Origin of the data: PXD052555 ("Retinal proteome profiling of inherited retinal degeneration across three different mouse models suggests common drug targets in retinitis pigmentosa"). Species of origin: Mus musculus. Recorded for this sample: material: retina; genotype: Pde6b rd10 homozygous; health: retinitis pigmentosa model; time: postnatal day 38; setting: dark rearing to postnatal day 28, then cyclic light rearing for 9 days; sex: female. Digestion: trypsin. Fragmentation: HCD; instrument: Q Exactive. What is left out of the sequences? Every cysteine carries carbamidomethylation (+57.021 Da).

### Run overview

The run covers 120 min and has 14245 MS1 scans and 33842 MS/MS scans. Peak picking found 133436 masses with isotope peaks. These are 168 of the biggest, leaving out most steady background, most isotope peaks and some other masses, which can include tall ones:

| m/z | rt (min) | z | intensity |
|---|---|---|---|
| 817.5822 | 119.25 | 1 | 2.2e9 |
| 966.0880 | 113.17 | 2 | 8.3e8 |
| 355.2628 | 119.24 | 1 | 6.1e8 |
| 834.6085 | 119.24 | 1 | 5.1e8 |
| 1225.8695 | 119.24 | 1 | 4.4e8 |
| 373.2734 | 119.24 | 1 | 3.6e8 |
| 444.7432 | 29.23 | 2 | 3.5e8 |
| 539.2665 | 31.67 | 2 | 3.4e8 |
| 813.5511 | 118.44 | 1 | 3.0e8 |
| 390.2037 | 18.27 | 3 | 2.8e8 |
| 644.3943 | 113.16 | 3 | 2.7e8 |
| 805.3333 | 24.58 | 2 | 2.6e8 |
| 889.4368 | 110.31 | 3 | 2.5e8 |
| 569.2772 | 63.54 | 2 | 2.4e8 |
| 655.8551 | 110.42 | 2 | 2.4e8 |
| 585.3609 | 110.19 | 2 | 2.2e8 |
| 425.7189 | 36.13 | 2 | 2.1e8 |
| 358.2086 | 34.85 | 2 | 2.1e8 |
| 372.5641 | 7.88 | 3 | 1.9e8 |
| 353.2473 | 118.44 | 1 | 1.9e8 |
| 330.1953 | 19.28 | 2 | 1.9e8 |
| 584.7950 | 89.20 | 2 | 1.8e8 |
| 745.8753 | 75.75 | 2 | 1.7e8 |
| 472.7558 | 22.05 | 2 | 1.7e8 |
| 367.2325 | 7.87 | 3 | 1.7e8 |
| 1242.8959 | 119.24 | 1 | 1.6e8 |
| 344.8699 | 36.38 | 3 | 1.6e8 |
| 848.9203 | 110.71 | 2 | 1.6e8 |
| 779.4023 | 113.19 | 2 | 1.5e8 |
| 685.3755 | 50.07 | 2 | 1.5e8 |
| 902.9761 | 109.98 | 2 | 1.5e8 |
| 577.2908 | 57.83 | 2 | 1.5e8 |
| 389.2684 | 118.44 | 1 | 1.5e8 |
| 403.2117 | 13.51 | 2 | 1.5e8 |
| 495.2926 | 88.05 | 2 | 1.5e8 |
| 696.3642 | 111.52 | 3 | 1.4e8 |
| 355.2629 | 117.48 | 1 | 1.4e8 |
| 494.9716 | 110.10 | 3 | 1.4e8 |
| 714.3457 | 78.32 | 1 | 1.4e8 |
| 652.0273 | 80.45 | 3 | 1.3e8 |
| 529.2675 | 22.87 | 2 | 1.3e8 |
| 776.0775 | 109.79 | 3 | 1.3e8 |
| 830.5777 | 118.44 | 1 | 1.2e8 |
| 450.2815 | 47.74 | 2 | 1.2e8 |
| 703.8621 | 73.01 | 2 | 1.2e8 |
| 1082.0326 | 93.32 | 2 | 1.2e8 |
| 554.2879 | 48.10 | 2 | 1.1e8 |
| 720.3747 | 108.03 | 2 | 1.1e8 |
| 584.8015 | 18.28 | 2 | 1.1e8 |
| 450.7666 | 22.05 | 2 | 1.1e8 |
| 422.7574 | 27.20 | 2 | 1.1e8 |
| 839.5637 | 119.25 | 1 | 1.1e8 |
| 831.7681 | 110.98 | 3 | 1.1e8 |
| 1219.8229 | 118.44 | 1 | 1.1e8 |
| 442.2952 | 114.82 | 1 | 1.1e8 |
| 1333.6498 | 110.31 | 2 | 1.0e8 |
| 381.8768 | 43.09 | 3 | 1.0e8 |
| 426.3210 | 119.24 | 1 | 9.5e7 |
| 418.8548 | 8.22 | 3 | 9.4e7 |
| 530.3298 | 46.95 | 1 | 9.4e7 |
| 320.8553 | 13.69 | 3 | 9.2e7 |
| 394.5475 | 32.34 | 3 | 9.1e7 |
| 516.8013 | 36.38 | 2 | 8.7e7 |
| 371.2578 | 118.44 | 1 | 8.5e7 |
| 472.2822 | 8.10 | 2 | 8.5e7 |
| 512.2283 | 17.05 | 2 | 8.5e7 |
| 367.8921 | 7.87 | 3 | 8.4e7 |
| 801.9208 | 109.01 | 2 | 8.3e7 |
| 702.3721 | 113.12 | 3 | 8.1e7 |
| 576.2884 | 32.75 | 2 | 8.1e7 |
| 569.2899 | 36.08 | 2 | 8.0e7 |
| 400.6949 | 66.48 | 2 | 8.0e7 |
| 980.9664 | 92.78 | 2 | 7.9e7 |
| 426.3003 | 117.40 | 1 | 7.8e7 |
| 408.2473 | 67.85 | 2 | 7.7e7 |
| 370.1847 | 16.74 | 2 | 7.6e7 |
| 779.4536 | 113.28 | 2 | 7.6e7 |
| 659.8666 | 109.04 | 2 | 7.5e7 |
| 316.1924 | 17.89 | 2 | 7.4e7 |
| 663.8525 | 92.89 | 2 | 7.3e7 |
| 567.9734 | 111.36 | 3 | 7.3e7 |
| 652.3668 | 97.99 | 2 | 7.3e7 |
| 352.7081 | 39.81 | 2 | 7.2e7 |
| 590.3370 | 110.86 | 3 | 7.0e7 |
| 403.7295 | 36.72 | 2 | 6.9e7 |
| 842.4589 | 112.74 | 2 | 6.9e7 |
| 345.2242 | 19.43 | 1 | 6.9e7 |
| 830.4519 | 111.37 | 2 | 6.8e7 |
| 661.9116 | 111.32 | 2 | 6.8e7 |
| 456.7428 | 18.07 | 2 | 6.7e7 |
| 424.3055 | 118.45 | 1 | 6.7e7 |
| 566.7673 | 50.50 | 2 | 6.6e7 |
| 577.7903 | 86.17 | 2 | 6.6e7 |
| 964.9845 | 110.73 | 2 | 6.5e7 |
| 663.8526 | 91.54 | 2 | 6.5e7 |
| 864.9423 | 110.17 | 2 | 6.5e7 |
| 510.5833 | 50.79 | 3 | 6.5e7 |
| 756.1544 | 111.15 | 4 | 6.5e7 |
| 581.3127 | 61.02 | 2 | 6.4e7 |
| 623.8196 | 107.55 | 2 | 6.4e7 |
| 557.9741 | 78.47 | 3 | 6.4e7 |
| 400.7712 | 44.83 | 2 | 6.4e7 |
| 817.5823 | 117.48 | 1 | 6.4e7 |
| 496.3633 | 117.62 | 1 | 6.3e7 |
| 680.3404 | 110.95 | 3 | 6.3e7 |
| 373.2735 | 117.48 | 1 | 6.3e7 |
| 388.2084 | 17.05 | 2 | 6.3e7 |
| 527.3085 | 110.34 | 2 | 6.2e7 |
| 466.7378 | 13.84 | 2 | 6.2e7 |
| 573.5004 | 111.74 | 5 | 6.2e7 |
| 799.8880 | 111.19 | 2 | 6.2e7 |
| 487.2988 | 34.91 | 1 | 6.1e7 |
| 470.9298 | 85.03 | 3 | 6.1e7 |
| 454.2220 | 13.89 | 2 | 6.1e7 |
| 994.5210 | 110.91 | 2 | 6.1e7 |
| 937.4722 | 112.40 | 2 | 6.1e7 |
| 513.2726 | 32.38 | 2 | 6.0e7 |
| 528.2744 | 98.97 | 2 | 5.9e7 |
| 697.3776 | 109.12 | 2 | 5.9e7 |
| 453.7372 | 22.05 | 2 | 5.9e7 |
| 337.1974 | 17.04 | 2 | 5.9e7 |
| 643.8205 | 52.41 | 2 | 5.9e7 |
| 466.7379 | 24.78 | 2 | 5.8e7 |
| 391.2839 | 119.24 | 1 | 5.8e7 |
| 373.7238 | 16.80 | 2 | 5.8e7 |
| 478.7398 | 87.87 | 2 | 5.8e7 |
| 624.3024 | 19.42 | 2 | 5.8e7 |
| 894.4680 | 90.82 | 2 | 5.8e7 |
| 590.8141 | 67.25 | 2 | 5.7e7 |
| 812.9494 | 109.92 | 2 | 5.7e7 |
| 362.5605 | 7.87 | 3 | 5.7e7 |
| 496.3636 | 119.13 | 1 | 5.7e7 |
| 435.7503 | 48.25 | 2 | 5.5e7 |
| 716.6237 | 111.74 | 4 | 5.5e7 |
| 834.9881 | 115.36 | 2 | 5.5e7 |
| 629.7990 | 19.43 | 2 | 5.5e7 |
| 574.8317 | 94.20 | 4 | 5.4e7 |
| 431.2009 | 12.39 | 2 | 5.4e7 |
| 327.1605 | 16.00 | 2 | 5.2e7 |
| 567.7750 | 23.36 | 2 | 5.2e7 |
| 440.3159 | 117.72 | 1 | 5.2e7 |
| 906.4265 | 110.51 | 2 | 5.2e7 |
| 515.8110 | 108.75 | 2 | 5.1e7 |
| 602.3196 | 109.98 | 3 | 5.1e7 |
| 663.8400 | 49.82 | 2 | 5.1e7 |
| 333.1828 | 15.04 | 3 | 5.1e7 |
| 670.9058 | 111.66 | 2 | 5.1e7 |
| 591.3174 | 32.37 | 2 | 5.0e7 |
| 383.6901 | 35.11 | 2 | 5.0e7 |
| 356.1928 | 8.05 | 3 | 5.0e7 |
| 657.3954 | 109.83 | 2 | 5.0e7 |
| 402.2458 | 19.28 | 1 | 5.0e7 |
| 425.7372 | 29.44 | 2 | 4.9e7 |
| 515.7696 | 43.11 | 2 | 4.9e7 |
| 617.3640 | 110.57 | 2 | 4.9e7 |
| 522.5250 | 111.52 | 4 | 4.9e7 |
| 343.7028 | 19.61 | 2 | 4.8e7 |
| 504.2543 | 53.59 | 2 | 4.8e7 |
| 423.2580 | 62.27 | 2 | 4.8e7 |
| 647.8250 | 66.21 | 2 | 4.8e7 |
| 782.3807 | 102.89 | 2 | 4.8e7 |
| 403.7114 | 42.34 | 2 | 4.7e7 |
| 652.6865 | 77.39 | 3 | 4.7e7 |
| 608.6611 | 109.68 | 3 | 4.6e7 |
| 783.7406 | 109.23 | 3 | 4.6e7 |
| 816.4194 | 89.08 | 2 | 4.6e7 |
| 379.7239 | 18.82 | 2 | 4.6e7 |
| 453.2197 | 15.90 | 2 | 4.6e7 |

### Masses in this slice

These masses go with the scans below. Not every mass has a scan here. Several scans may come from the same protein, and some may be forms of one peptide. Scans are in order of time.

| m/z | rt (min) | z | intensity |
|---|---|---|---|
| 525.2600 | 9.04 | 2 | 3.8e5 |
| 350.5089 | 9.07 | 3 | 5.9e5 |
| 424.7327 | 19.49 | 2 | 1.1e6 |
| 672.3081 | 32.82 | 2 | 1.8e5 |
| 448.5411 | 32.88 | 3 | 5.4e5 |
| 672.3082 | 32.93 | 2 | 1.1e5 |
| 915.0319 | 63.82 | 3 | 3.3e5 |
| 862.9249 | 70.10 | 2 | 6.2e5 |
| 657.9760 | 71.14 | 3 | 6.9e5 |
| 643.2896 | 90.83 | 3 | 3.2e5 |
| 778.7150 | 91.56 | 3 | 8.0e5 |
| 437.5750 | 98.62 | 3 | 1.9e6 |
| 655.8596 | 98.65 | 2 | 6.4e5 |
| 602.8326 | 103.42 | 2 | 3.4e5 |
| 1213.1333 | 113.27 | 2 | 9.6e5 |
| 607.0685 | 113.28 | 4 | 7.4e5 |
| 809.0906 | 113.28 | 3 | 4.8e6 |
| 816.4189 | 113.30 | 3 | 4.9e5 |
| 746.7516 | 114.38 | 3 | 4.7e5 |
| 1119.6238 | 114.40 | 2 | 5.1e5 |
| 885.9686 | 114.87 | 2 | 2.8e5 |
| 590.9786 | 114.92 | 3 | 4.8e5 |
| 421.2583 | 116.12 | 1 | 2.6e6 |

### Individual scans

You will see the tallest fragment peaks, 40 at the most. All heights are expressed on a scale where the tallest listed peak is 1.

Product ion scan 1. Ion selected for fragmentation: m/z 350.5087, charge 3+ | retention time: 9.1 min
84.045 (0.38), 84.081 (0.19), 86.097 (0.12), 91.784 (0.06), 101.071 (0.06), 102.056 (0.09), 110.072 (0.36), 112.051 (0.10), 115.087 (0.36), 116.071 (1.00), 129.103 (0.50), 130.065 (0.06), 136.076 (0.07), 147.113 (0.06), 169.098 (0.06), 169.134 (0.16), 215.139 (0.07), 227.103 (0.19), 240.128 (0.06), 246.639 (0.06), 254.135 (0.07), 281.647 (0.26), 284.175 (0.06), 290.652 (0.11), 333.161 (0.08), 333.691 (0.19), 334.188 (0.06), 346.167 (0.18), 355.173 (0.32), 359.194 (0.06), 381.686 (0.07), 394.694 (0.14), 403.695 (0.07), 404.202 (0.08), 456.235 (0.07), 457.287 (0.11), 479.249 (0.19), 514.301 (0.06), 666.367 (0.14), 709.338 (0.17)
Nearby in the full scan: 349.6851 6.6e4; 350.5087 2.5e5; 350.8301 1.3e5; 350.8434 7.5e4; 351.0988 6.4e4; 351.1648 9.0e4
Fragment assignments: 116.071 y1 +P | 479.249 b4 | 240.128 b4++ | 290.652 b5++ +T | 709.338 b6 +E | 355.173 b6++ | 403.695 b7++ +P | 227.103 y2-NH3 | 281.647 b5-H2O++ | 346.167 b6-H2O++ | 394.694 b7-H2O++ | 84.045 Imm-E-H2O | 101.071 Imm-Q | 102.056 Imm-E | 110.072 Imm-H
Peptide: RQGHTEPQP
Est. probability: 0.99
Protein: Cytosolic acyl coenzyme A thioester hydrolase (Acot7, Q91V12)

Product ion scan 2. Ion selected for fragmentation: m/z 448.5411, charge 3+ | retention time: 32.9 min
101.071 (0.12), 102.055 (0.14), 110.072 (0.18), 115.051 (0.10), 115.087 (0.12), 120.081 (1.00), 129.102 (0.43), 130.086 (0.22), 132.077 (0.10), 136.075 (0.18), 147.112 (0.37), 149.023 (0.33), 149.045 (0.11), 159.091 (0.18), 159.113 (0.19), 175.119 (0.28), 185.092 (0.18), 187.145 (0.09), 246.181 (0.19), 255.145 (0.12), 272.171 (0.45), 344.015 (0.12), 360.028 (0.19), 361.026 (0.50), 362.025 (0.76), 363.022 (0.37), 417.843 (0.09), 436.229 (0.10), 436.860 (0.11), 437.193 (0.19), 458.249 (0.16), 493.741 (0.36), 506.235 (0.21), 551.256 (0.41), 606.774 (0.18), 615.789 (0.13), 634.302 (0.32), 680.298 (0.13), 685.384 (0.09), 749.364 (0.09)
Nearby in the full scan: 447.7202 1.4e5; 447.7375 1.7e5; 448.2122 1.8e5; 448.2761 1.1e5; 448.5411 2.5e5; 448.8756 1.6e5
Fragment assignments: 175.119 y1 +R | 272.171 y2 +P | 458.249 y3 +W | 436.229 y6++ +REQ | 493.741 y7++ +D | 551.256 y8++ +D | 255.145 y2-NH3 | 606.774 y9-NH3++ | 101.071 Imm-Q | 102.055 Imm-E | 159.091 Imm-W
Peptide: NQDDREQWPR
Est. probability: 0.99
Protein: L-dopachrome tautomerase (Dct, P29812)

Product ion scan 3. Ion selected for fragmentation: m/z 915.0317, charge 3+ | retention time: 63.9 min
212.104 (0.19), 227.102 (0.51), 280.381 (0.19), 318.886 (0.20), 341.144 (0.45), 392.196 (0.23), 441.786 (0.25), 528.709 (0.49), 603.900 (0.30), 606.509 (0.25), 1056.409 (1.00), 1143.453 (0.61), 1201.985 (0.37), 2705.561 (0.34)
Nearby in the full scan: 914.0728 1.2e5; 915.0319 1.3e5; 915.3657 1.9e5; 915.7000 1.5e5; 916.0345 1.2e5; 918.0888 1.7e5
Fragment assignments: 1056.409 y8 | 528.709 y8++ | 1143.453 y9 +S | 1201.985 y21++ | 212.104 b3 +GGP | 341.144 b4 +E | 227.102 PE internal
Peptide: GGPEPPASSEM[Oxidation]DDNSLSPEACYECK
Est. probability: 0.60
Could also be: none of these, 0.40
Protein: Fibrillin-1 (Fbn1, Q61554), if the peptide is right

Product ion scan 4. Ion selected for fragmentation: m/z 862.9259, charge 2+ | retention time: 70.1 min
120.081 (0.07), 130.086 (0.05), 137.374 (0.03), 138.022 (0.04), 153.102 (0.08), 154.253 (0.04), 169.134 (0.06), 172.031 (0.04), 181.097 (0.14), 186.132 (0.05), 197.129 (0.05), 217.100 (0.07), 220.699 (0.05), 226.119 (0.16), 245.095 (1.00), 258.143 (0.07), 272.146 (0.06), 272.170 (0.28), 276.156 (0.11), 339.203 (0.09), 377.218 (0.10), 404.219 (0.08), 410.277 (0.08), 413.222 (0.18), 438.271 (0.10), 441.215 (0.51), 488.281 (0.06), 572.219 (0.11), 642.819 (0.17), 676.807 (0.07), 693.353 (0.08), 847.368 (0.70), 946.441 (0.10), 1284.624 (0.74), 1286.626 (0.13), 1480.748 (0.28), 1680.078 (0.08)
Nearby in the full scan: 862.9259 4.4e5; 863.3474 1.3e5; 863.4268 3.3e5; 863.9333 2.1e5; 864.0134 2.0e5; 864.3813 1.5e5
Fragment assignments: 276.156 y2 +EK | 847.368 y7 | 946.441 y8 +V | 1284.624 y11 +PQL | 642.819 y11++ | 1480.748 y13 +PV | 245.095 b2 +PM[Oxidation] | 441.215 b4 +PV | 130.086 y1-NH3 | 258.143 y2-H2O | 181.097 b2-CH4SO | 377.218 b4-CH4SO | 217.100 a2 | 413.222 a4 | 169.134 PV-CO internal | 197.129 PV internal | 226.119 PQ internal | 339.203 PQL internal | 438.271 VPQL internal | 572.219 PETED internal
Peptide: PM[Oxidation]PVPQLVPETEDEK
Est. probability: 0.60
Could also be: P[Oxidation]MPVPQLVPETEDEK, 0.25; none of these, 0.15
Protein: Cytosolic acyl coenzyme A thioester hydrolase (Acot7, Q91V12)

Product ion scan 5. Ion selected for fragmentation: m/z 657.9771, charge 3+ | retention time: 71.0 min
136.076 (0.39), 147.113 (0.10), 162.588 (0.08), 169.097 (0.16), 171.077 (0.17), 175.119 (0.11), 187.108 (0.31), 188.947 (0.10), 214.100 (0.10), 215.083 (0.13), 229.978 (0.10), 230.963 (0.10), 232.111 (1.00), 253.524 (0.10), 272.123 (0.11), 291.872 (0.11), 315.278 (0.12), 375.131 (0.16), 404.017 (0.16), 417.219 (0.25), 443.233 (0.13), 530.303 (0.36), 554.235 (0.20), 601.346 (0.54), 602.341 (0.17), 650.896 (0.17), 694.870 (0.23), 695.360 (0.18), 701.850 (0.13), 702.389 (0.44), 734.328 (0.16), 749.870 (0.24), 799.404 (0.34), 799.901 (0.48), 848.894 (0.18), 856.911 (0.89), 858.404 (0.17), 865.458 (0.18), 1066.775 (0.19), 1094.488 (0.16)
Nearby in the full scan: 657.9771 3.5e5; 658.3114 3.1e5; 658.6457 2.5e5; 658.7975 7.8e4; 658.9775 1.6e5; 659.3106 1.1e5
Fragment assignments: 175.119 y1 +R | 417.219 y4 +ANG | 530.303 y5 +L | 601.346 y6 +A | 702.389 y7 +T | 865.458 y8 +Y | 749.870 y13++ | 799.404 y14++ +V | 856.911 y15++ +D | 375.131 b3 +CVD | 554.235 b9++ | 232.111 a2 | 136.076 Imm-Y | 799.901 y14++ 13C
Peptide: CVDVRPGYCYTALANGR
Est. probability: 0.99
Protein: Fibrillin-1 (Fbn1, Q61554)

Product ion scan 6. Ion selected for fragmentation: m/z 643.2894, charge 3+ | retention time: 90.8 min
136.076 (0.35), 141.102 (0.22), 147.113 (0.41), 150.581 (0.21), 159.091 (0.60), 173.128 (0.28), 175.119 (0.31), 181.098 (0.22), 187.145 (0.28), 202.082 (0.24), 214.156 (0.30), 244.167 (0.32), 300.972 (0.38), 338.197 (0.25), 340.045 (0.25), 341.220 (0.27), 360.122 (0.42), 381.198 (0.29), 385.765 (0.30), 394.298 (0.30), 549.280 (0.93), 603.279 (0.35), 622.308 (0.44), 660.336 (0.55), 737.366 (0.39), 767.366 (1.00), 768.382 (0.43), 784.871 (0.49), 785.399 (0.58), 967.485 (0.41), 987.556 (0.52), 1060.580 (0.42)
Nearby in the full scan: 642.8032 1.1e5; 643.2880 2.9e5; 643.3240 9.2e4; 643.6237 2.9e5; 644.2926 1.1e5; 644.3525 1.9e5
Fragment assignments: 175.119 y1 +R | 549.280 y5 | 785.399 y7 +HV | 784.871 y13++ | 360.122 b3 +M[Oxidation]PD | 768.382 y7-NH3 | 181.098 b2-CH4SO | 136.076 Imm-Y | 159.091 Imm-W
Peptide: M[Oxidation]PDPAWDWQHVGPGYR
Est. probability: 0.90
Protein: Nucleolar protein 3 (Nol3, Q9D1X0)

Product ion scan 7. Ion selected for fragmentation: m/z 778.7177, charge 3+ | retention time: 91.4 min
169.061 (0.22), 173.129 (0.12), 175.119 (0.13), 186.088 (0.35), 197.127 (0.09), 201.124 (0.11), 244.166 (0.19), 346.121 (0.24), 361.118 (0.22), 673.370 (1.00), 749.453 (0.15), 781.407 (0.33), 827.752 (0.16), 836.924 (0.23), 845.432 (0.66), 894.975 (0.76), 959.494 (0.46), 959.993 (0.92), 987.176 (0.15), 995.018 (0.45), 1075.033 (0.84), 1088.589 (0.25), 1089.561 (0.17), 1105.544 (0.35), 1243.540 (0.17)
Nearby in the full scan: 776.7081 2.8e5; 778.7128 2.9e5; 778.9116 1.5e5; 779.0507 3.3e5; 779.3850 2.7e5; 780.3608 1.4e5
Fragment assignments: 175.119 y1 +R | 1088.589 y9 | 673.370 y11++ +TR | 781.407 y13++ +TD | 845.432 y14++ +Q | 894.975 y15++ +V | 959.494 y16++ +E | 995.018 y17++ +A | 1075.033 y18++ +C | 186.088 b2 +GQ | 346.121 b3 +C | 836.924 y14-NH3++ | 169.061 b2-NH3 | 361.118 CAE internal | 959.993 y16++ 13C
Peptide: GQCAEVQTDTRPWSGPYILR
Est. probability: 0.90
Protein: L-dopachrome tautomerase (Dct, P29812)

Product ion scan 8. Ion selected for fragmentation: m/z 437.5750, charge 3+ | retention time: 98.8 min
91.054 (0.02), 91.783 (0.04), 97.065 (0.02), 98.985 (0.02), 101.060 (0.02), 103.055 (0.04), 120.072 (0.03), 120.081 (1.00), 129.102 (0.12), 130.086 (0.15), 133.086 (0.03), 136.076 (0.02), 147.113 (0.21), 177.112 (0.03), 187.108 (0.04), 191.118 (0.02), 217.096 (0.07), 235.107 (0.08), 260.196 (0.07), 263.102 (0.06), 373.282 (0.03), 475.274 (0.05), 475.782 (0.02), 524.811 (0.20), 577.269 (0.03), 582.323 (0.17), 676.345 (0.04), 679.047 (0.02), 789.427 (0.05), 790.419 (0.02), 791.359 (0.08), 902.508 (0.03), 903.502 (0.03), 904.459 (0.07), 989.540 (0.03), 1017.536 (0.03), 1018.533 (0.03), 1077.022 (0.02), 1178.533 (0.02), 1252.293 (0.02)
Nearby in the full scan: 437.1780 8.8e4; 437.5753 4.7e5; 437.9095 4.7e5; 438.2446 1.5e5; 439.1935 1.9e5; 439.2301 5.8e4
Fragment assignments: 147.113 y1 +K | 260.196 y2 +L | 373.282 y3 +L | 475.274 y8++ | 524.811 y9++ +V | 582.323 y10++ +D | 263.102 b2 +FD | 129.102 y1-H2O | 130.086 y1-NH3 | 235.107 a2 | 120.081 Imm-F | 136.076 Imm-Y
Peptide: FDVGRAYELLK
Est. probability: 0.99
Protein: Retinaldehyde-binding protein 1 (Rlbp1, Q9Z275)

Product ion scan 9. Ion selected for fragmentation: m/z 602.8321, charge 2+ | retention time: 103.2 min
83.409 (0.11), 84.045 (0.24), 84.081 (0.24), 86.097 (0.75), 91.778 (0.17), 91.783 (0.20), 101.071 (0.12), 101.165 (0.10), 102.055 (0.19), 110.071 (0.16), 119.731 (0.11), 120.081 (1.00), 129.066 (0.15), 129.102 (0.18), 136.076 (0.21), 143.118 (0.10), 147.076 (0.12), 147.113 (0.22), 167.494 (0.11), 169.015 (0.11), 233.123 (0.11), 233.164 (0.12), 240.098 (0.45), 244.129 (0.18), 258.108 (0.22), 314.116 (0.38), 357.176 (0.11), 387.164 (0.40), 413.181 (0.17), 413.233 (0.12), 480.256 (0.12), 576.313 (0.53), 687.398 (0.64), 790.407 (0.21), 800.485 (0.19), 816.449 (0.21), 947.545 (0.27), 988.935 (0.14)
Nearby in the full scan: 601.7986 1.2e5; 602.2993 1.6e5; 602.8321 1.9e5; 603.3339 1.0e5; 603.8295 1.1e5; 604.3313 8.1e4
Fragment assignments: 147.113 y1 +K | 687.398 y7 | 800.485 y8 +L | 947.545 y9 +F | 258.108 b2 +EQ | 129.102 y1-H2O | 240.098 b2-H2O | 387.164 b3-H2O | 102.055 a1 | 129.066 GA internal | 357.176 GALD internal | 84.045 Imm-E-H2O | 84.081 Imm-K-NH3 | 86.097 Imm-L/I | 101.071 Imm-Q | 120.081 Imm-F
Peptide: EQFLGALDLAK
Est. probability: 0.90
Protein: L-dopachrome tautomerase (Dct, P29812)

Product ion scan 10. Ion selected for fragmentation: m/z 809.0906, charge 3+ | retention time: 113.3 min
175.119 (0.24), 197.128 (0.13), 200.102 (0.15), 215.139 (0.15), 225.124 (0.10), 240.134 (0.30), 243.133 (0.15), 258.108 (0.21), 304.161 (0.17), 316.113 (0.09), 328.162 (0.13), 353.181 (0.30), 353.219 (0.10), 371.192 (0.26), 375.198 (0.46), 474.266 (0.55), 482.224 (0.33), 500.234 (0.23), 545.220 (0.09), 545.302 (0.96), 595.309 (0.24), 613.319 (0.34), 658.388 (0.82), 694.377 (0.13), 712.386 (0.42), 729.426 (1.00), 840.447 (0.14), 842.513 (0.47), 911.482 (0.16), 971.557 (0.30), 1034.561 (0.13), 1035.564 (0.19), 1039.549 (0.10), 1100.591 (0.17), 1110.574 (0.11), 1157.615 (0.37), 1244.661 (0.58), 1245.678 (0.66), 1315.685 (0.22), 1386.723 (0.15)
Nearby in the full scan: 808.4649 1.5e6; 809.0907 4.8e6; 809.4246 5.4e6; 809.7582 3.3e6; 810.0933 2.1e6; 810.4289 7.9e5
Fragment assignments: 175.119 y1 +R | 304.161 y2 +E | 375.198 y3 +A | 474.266 y4 +V | 545.302 y5 +A | 658.388 y6 +L | 729.426 y7 +A | 842.513 y8 +L | 971.557 y9 +E | 1100.591 y10 +E | 1157.615 y11 +G | 1315.685 y13 +AS | 1386.723 y14 +A | 243.133 b2 +EL | 371.192 b3 +Q | 500.234 b4 +E | 613.319 b5 +L | 712.386 b6 +V | 840.447 b7 +Q | 911.482 b8 +A | 1039.549 b9 +Q | 1110.574 b10 +A | 225.124 b2-H2O | 353.181 b3-H2O | 482.224 b4-H2O | 595.309 b5-H2O | 694.377 b6-H2O | 215.139 a2 | 200.102 QA internal | 258.108 QE internal | 316.113 GEE internal | 328.162 QAQ internal
Peptide: ELQELVQAQAASGEELALAVAER
Est. probability: 0.99
Protein: Retinaldehyde-binding protein 1 (Rlbp1, Q9Z275)

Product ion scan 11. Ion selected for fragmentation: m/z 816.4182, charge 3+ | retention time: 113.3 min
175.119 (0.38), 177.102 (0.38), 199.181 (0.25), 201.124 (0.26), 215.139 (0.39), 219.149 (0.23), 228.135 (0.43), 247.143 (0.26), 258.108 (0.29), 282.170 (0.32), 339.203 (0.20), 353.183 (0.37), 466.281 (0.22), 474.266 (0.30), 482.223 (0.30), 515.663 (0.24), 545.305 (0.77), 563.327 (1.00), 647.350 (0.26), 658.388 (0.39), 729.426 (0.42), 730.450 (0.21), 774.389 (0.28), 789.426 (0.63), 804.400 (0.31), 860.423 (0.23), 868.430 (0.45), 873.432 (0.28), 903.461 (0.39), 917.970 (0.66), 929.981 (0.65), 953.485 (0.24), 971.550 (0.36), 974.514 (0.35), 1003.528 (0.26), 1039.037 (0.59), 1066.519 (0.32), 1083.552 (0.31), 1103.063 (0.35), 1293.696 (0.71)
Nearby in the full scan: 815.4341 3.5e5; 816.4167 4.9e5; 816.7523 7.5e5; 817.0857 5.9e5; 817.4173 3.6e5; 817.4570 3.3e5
Compared with scan 10, the neutral mass is about 21.98 Da heavier. Shared peaks include scan 10's y1, y4, y5, y6, y7 and y9.
Fragment assignments: 175.119 y1 +R | 474.266 y4 +VAE | 545.305 y5 +A | 658.388 y6 +L | 729.426 y7 +A | 971.550 y9 +EL | 804.400 y16++ | 868.430 y17++ +Q | 917.970 y18++ +V | 974.514 y19++ +L | 1039.037 y20++ +E | 1103.063 y21++ +Q | 353.183 b3-H2O | 482.223 b4-H2O | 215.139 a2 | 228.135 VQ internal | 258.108 QE internal
Peptide: ELQELVQAQAASGEELALAVAER with a sodium ion in place of a proton (+21.982 Da) (unlocalised)
Est. probability: 0.90
Protein: Retinaldehyde-binding protein 1 (Rlbp1, Q9Z275)

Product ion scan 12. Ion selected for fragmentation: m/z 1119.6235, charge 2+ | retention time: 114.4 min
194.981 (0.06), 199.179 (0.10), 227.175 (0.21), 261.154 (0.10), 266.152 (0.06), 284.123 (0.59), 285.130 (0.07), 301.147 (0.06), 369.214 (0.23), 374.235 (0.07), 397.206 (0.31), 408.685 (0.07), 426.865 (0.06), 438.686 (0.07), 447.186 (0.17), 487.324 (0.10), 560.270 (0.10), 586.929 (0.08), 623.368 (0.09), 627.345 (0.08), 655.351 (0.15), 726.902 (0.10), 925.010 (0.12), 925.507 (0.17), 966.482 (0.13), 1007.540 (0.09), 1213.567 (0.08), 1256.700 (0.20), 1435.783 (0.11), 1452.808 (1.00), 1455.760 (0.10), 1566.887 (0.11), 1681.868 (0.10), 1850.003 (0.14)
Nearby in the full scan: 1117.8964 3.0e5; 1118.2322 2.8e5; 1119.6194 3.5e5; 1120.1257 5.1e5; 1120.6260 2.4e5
Fragment assignments: 261.154 y2 +NK | 374.235 y3 +L | 487.324 y4 +L | 1256.700 y11 | 1452.808 y13 +PV | 726.902 y13++ | 925.010 y17++ | 227.175 b2 +LL | 1435.783 y13-NH3 | 655.351 b6-H2O | 199.179 a2 | 284.123 PAD internal | 397.206 PADI internal | 447.186 YPAD internal | 925.507 y17++ 13C
Peptide: LLYPADIPVGNDQLLELLNK
Est. probability: 0.90
Protein: Periostin (Postn, Q62009)

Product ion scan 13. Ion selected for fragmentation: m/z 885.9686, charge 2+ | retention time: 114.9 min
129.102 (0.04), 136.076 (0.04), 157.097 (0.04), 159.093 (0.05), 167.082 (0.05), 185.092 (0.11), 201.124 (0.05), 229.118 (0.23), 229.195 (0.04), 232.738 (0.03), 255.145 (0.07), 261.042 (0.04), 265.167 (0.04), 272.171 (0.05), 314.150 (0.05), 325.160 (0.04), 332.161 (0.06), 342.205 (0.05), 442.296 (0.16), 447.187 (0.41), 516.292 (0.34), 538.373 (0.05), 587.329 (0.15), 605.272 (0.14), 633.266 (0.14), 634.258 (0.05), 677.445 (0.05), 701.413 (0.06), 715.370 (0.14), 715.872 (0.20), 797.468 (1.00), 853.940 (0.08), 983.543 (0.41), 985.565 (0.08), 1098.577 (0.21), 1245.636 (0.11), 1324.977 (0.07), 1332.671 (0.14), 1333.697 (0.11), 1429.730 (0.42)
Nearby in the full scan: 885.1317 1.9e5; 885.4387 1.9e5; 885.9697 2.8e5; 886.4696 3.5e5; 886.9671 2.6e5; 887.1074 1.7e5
Fragment assignments: 272.171 y2 +PR | 516.292 y4 +PF | 587.329 y5 +A | 797.468 y7 +PI | 983.543 y8 +W | 1098.577 y9 +D | 1245.636 y10 +F | 1332.671 y11 +S | 1429.730 y12 +P | 715.370 y12++ | 229.118 b2 +ID | 342.205 b3 +I | 255.145 y2-NH3 | 201.124 a2 | 157.097 PS-CO internal | 167.082 PS-H2O internal | 185.092 PS internal | 314.150 PSF-H2O internal | 332.161 PSF internal | 447.187 PSFD internal | 633.266 PSFDW internal | 159.093 Imm-W | 715.872 y12++ 13C
Peptide: IDIPSFDWPIAPFPR
Est. probability: 0.99
Protein: 4-aminobutyrate aminotransferase, mitochondrial (Abat, P61922)

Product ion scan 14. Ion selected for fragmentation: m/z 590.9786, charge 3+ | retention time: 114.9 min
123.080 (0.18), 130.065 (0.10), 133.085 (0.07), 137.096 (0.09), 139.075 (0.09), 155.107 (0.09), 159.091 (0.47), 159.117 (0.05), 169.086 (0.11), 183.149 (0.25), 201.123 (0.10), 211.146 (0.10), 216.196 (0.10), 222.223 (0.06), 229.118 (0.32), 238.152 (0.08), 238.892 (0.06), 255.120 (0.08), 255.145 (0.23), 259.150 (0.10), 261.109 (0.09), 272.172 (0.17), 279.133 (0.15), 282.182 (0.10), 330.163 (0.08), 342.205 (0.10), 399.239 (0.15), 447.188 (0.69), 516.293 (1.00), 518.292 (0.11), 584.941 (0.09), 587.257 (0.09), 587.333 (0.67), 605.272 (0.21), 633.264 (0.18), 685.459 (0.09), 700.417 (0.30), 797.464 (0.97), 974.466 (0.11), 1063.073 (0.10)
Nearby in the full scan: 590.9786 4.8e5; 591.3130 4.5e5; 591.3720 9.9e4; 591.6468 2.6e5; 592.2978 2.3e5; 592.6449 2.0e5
The same neutral mass as scan 13, at another charge and at about the same time. Shared peaks include that scan's b2, b3, y2, y4, y5 and y7.
Fragment assignments: 272.172 y2 +PR | 516.293 y4 +PF | 587.333 y5 +A | 700.417 y6 +I | 797.464 y7 +P | 399.239 y7++ | 229.118 b2 +ID | 342.205 b3 +I | 974.466 b8 | 255.145 y2-NH3 | 201.123 a2 | 183.149 IP-CO internal | 211.146 IP internal | 282.182 PIA internal | 447.188 PSFD internal | 159.091 Imm-W
Peptide: IDIPSFDWPIAPFPR
Est. probability: 0.99
Protein: 4-aminobutyrate aminotransferase, mitochondrial (Abat, P61922)

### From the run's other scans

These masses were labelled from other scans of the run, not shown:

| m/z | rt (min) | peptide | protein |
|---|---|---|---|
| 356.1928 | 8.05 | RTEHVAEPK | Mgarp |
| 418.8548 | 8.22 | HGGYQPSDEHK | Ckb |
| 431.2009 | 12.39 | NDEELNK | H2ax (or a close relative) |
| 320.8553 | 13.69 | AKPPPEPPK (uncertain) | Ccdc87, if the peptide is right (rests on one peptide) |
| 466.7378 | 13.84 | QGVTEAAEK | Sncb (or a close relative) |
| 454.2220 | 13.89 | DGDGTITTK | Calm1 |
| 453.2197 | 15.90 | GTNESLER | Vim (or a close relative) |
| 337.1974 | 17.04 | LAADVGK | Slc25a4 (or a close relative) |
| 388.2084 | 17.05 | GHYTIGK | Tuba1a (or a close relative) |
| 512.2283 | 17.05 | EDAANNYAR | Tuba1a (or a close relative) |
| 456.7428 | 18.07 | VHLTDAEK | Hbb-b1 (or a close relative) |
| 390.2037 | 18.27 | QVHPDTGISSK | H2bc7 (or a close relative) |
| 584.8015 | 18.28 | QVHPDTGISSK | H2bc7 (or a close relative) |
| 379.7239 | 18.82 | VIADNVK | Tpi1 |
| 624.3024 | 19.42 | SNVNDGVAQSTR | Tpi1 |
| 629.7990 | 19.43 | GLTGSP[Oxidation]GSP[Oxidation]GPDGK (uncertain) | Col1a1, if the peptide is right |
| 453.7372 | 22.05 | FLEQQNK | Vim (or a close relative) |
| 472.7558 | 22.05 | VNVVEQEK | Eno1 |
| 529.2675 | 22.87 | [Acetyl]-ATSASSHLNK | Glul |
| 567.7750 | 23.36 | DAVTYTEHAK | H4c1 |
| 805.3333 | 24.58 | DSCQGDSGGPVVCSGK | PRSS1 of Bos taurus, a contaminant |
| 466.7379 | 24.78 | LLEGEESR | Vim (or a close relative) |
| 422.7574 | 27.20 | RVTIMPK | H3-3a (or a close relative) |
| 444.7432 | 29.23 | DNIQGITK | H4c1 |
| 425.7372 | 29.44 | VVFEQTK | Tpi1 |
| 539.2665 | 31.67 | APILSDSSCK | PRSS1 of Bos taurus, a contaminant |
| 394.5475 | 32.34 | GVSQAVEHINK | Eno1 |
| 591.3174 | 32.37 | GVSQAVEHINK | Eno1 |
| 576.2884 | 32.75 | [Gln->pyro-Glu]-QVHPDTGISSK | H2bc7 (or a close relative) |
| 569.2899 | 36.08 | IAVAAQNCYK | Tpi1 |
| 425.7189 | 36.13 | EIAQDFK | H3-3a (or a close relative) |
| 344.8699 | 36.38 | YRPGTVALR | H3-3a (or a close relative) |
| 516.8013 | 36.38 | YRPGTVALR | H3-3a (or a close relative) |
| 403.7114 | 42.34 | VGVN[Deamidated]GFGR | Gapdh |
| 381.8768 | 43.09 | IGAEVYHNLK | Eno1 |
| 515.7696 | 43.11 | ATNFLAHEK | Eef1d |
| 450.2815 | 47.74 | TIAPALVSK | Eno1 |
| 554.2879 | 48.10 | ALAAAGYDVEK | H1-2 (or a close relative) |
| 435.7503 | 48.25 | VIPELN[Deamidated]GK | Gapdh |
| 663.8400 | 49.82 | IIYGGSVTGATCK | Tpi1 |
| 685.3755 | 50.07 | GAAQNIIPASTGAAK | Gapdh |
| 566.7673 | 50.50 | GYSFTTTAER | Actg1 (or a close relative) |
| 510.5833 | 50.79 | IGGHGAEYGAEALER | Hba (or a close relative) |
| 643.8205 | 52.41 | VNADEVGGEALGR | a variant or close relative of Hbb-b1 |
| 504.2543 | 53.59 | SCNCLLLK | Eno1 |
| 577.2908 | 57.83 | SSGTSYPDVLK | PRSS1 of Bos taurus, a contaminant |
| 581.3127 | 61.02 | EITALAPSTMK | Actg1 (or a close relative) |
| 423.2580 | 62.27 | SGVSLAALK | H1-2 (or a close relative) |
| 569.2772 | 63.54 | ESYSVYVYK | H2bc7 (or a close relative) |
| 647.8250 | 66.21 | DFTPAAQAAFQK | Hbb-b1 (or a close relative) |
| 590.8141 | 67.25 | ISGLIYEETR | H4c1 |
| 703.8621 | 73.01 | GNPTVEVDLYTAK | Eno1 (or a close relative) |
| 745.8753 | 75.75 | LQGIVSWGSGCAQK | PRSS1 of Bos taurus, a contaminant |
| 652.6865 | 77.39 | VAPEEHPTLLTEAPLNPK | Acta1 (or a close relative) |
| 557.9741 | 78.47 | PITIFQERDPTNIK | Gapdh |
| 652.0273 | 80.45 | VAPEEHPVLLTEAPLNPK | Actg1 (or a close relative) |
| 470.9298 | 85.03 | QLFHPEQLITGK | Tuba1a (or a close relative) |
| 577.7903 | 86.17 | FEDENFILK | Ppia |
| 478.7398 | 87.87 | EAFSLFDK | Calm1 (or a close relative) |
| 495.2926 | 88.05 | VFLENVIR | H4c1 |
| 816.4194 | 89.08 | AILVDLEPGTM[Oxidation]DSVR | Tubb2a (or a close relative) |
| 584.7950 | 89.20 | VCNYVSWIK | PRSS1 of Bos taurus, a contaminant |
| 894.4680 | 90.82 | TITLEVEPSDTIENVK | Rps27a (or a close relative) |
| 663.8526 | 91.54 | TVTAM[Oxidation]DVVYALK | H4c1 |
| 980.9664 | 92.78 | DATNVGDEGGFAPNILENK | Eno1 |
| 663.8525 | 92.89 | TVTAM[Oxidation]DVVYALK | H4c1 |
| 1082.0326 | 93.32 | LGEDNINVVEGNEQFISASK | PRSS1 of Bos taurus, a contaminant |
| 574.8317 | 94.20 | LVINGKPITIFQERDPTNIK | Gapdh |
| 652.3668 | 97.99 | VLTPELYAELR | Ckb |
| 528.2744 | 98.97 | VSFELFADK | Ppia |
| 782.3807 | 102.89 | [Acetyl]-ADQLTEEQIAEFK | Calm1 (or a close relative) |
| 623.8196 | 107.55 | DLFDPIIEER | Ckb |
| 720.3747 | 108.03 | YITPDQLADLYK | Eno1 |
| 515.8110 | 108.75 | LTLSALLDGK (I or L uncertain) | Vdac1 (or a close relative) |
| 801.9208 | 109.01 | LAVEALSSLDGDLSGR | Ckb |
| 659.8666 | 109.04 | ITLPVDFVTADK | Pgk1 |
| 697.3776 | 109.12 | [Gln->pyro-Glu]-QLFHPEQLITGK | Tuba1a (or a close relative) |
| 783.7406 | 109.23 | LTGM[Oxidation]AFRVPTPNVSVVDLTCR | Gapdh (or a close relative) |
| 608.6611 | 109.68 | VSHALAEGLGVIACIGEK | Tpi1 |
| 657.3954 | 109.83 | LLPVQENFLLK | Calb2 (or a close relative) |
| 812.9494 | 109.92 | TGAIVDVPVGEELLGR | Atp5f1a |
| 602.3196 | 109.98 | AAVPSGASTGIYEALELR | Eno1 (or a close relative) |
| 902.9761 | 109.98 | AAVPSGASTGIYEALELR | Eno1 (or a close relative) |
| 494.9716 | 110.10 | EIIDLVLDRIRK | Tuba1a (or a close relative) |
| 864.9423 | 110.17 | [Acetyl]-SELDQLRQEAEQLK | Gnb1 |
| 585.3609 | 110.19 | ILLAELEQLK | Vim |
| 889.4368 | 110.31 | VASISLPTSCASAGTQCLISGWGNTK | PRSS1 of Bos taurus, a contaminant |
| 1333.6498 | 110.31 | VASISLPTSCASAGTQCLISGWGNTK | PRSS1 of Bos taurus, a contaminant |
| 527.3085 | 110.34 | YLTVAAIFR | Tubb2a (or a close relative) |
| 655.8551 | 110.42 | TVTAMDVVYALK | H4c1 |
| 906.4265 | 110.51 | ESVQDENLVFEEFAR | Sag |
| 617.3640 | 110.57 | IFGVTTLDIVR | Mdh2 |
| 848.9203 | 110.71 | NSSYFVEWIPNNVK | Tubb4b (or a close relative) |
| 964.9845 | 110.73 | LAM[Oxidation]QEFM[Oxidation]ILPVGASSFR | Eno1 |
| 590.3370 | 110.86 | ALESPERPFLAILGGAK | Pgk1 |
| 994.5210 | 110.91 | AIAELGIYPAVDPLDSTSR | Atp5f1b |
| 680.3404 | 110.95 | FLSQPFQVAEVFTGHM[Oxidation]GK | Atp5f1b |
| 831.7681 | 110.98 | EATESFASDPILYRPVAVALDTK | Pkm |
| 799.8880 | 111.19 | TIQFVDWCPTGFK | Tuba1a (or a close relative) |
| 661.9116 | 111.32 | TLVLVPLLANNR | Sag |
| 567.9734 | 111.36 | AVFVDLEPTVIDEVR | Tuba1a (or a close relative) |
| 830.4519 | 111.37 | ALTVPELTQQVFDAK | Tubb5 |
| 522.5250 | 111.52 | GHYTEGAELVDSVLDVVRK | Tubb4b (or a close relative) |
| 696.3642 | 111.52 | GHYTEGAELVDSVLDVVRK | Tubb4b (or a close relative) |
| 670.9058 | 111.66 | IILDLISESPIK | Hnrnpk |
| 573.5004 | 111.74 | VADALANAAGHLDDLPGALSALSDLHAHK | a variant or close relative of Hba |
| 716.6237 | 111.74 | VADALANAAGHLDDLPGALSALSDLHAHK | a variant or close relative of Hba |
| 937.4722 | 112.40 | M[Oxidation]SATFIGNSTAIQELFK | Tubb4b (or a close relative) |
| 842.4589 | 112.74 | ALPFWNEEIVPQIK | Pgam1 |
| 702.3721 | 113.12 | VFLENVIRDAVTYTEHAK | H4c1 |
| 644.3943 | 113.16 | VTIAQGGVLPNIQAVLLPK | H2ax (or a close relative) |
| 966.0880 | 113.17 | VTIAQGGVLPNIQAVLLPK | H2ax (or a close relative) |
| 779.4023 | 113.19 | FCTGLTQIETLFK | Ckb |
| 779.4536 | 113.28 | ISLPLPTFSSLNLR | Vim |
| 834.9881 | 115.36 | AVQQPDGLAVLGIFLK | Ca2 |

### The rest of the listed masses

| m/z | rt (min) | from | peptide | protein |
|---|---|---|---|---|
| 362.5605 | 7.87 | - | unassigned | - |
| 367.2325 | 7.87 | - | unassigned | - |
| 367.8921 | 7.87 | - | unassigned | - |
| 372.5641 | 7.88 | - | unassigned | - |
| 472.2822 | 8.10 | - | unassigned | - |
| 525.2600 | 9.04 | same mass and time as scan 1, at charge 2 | RQGHTEPQP | Acot7 |
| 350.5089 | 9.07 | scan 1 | RQGHTEPQP | Acot7 |
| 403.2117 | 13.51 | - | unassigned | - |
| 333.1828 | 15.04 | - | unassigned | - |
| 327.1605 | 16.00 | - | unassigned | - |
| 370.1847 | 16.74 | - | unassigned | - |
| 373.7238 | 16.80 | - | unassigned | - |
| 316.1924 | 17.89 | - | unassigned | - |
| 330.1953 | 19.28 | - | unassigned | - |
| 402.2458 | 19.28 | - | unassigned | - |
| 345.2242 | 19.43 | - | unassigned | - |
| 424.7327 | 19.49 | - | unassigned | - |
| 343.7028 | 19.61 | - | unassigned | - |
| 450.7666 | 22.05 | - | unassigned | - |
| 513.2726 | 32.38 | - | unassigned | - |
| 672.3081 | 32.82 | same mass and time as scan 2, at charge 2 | NQDDREQWPR | Dct |
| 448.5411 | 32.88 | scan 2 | NQDDREQWPR | Dct |
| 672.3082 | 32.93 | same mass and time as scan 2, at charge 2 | NQDDREQWPR | Dct |
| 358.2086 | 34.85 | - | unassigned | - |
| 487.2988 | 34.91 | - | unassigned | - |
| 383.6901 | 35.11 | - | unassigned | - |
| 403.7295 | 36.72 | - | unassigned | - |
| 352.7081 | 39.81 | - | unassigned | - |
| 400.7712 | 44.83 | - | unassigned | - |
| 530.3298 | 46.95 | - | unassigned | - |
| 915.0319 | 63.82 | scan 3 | GGPEPPASSEM[Oxidation]DDNSLSPEACYECK (uncertain) | Fbn1, if the peptide is right |
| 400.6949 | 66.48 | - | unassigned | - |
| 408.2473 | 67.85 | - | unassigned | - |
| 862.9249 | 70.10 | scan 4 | PM[Oxidation]PVPQLVPETEDEK (site uncertain) | Acot7 |
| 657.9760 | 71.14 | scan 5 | CVDVRPGYCYTALANGR | Fbn1 |
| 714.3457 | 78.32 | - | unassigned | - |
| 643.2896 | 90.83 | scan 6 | M[Oxidation]PDPAWDWQHVGPGYR | Nol3 |
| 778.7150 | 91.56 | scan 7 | GQCAEVQTDTRPWSGPYILR | Dct |
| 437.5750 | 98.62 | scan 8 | FDVGRAYELLK | Rlbp1 |
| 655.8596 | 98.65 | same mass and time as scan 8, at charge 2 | FDVGRAYELLK | Rlbp1 |
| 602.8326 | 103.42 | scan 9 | EQFLGALDLAK | Dct |
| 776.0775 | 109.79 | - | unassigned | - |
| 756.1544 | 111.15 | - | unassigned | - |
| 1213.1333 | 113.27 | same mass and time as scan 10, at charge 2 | ELQELVQAQAASGEELALAVAER | Rlbp1 |
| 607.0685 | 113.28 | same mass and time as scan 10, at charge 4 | ELQELVQAQAASGEELALAVAER | Rlbp1 |
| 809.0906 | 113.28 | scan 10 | ELQELVQAQAASGEELALAVAER | Rlbp1 |
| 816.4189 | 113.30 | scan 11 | ELQELVQAQAASGEELALAVAER + a sodium ion in place of a proton (+21.982 Da) (site open) | Rlbp1 |
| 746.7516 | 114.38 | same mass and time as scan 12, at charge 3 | LLYPADIPVGNDQLLELLNK | Postn |
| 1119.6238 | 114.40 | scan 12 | LLYPADIPVGNDQLLELLNK | Postn |
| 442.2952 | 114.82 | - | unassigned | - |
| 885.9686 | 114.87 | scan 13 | IDIPSFDWPIAPFPR | Abat |
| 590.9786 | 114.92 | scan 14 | IDIPSFDWPIAPFPR | Abat |
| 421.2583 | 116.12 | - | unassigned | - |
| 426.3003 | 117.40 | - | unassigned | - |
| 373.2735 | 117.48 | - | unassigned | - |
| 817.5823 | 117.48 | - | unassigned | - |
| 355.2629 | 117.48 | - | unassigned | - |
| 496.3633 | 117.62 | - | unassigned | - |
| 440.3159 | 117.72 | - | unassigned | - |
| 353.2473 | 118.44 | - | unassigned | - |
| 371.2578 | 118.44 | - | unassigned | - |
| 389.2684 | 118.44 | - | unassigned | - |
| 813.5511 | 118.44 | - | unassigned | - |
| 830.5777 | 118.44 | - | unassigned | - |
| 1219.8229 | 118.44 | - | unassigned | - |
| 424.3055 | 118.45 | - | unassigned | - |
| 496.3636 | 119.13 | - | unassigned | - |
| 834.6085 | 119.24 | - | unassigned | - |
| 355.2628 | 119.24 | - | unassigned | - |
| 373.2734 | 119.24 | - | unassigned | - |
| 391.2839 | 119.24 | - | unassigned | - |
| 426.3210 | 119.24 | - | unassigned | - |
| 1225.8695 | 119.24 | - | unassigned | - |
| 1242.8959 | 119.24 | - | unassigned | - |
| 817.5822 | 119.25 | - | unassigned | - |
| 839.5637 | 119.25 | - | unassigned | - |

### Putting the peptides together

- Scans 1 and 4: 2 peptides of Cytosolic acyl coenzyme A thioester hydrolase (Acot7, Q91V12). These scans cover residues 342-356 and 373-381 of its 381 residues.
- Scans 2, 7 and 9: 3 peptides of L-dopachrome tautomerase (Dct, P29812). These scans cover residues 59-88 and 139-149 of its 517 residues.
- Scans 8, 10 and 11: 2 peptides of Retinaldehyde-binding protein 1 (Rlbp1, Q9Z275). These scans cover residues 65-87 and 105-115 of its 317 residues.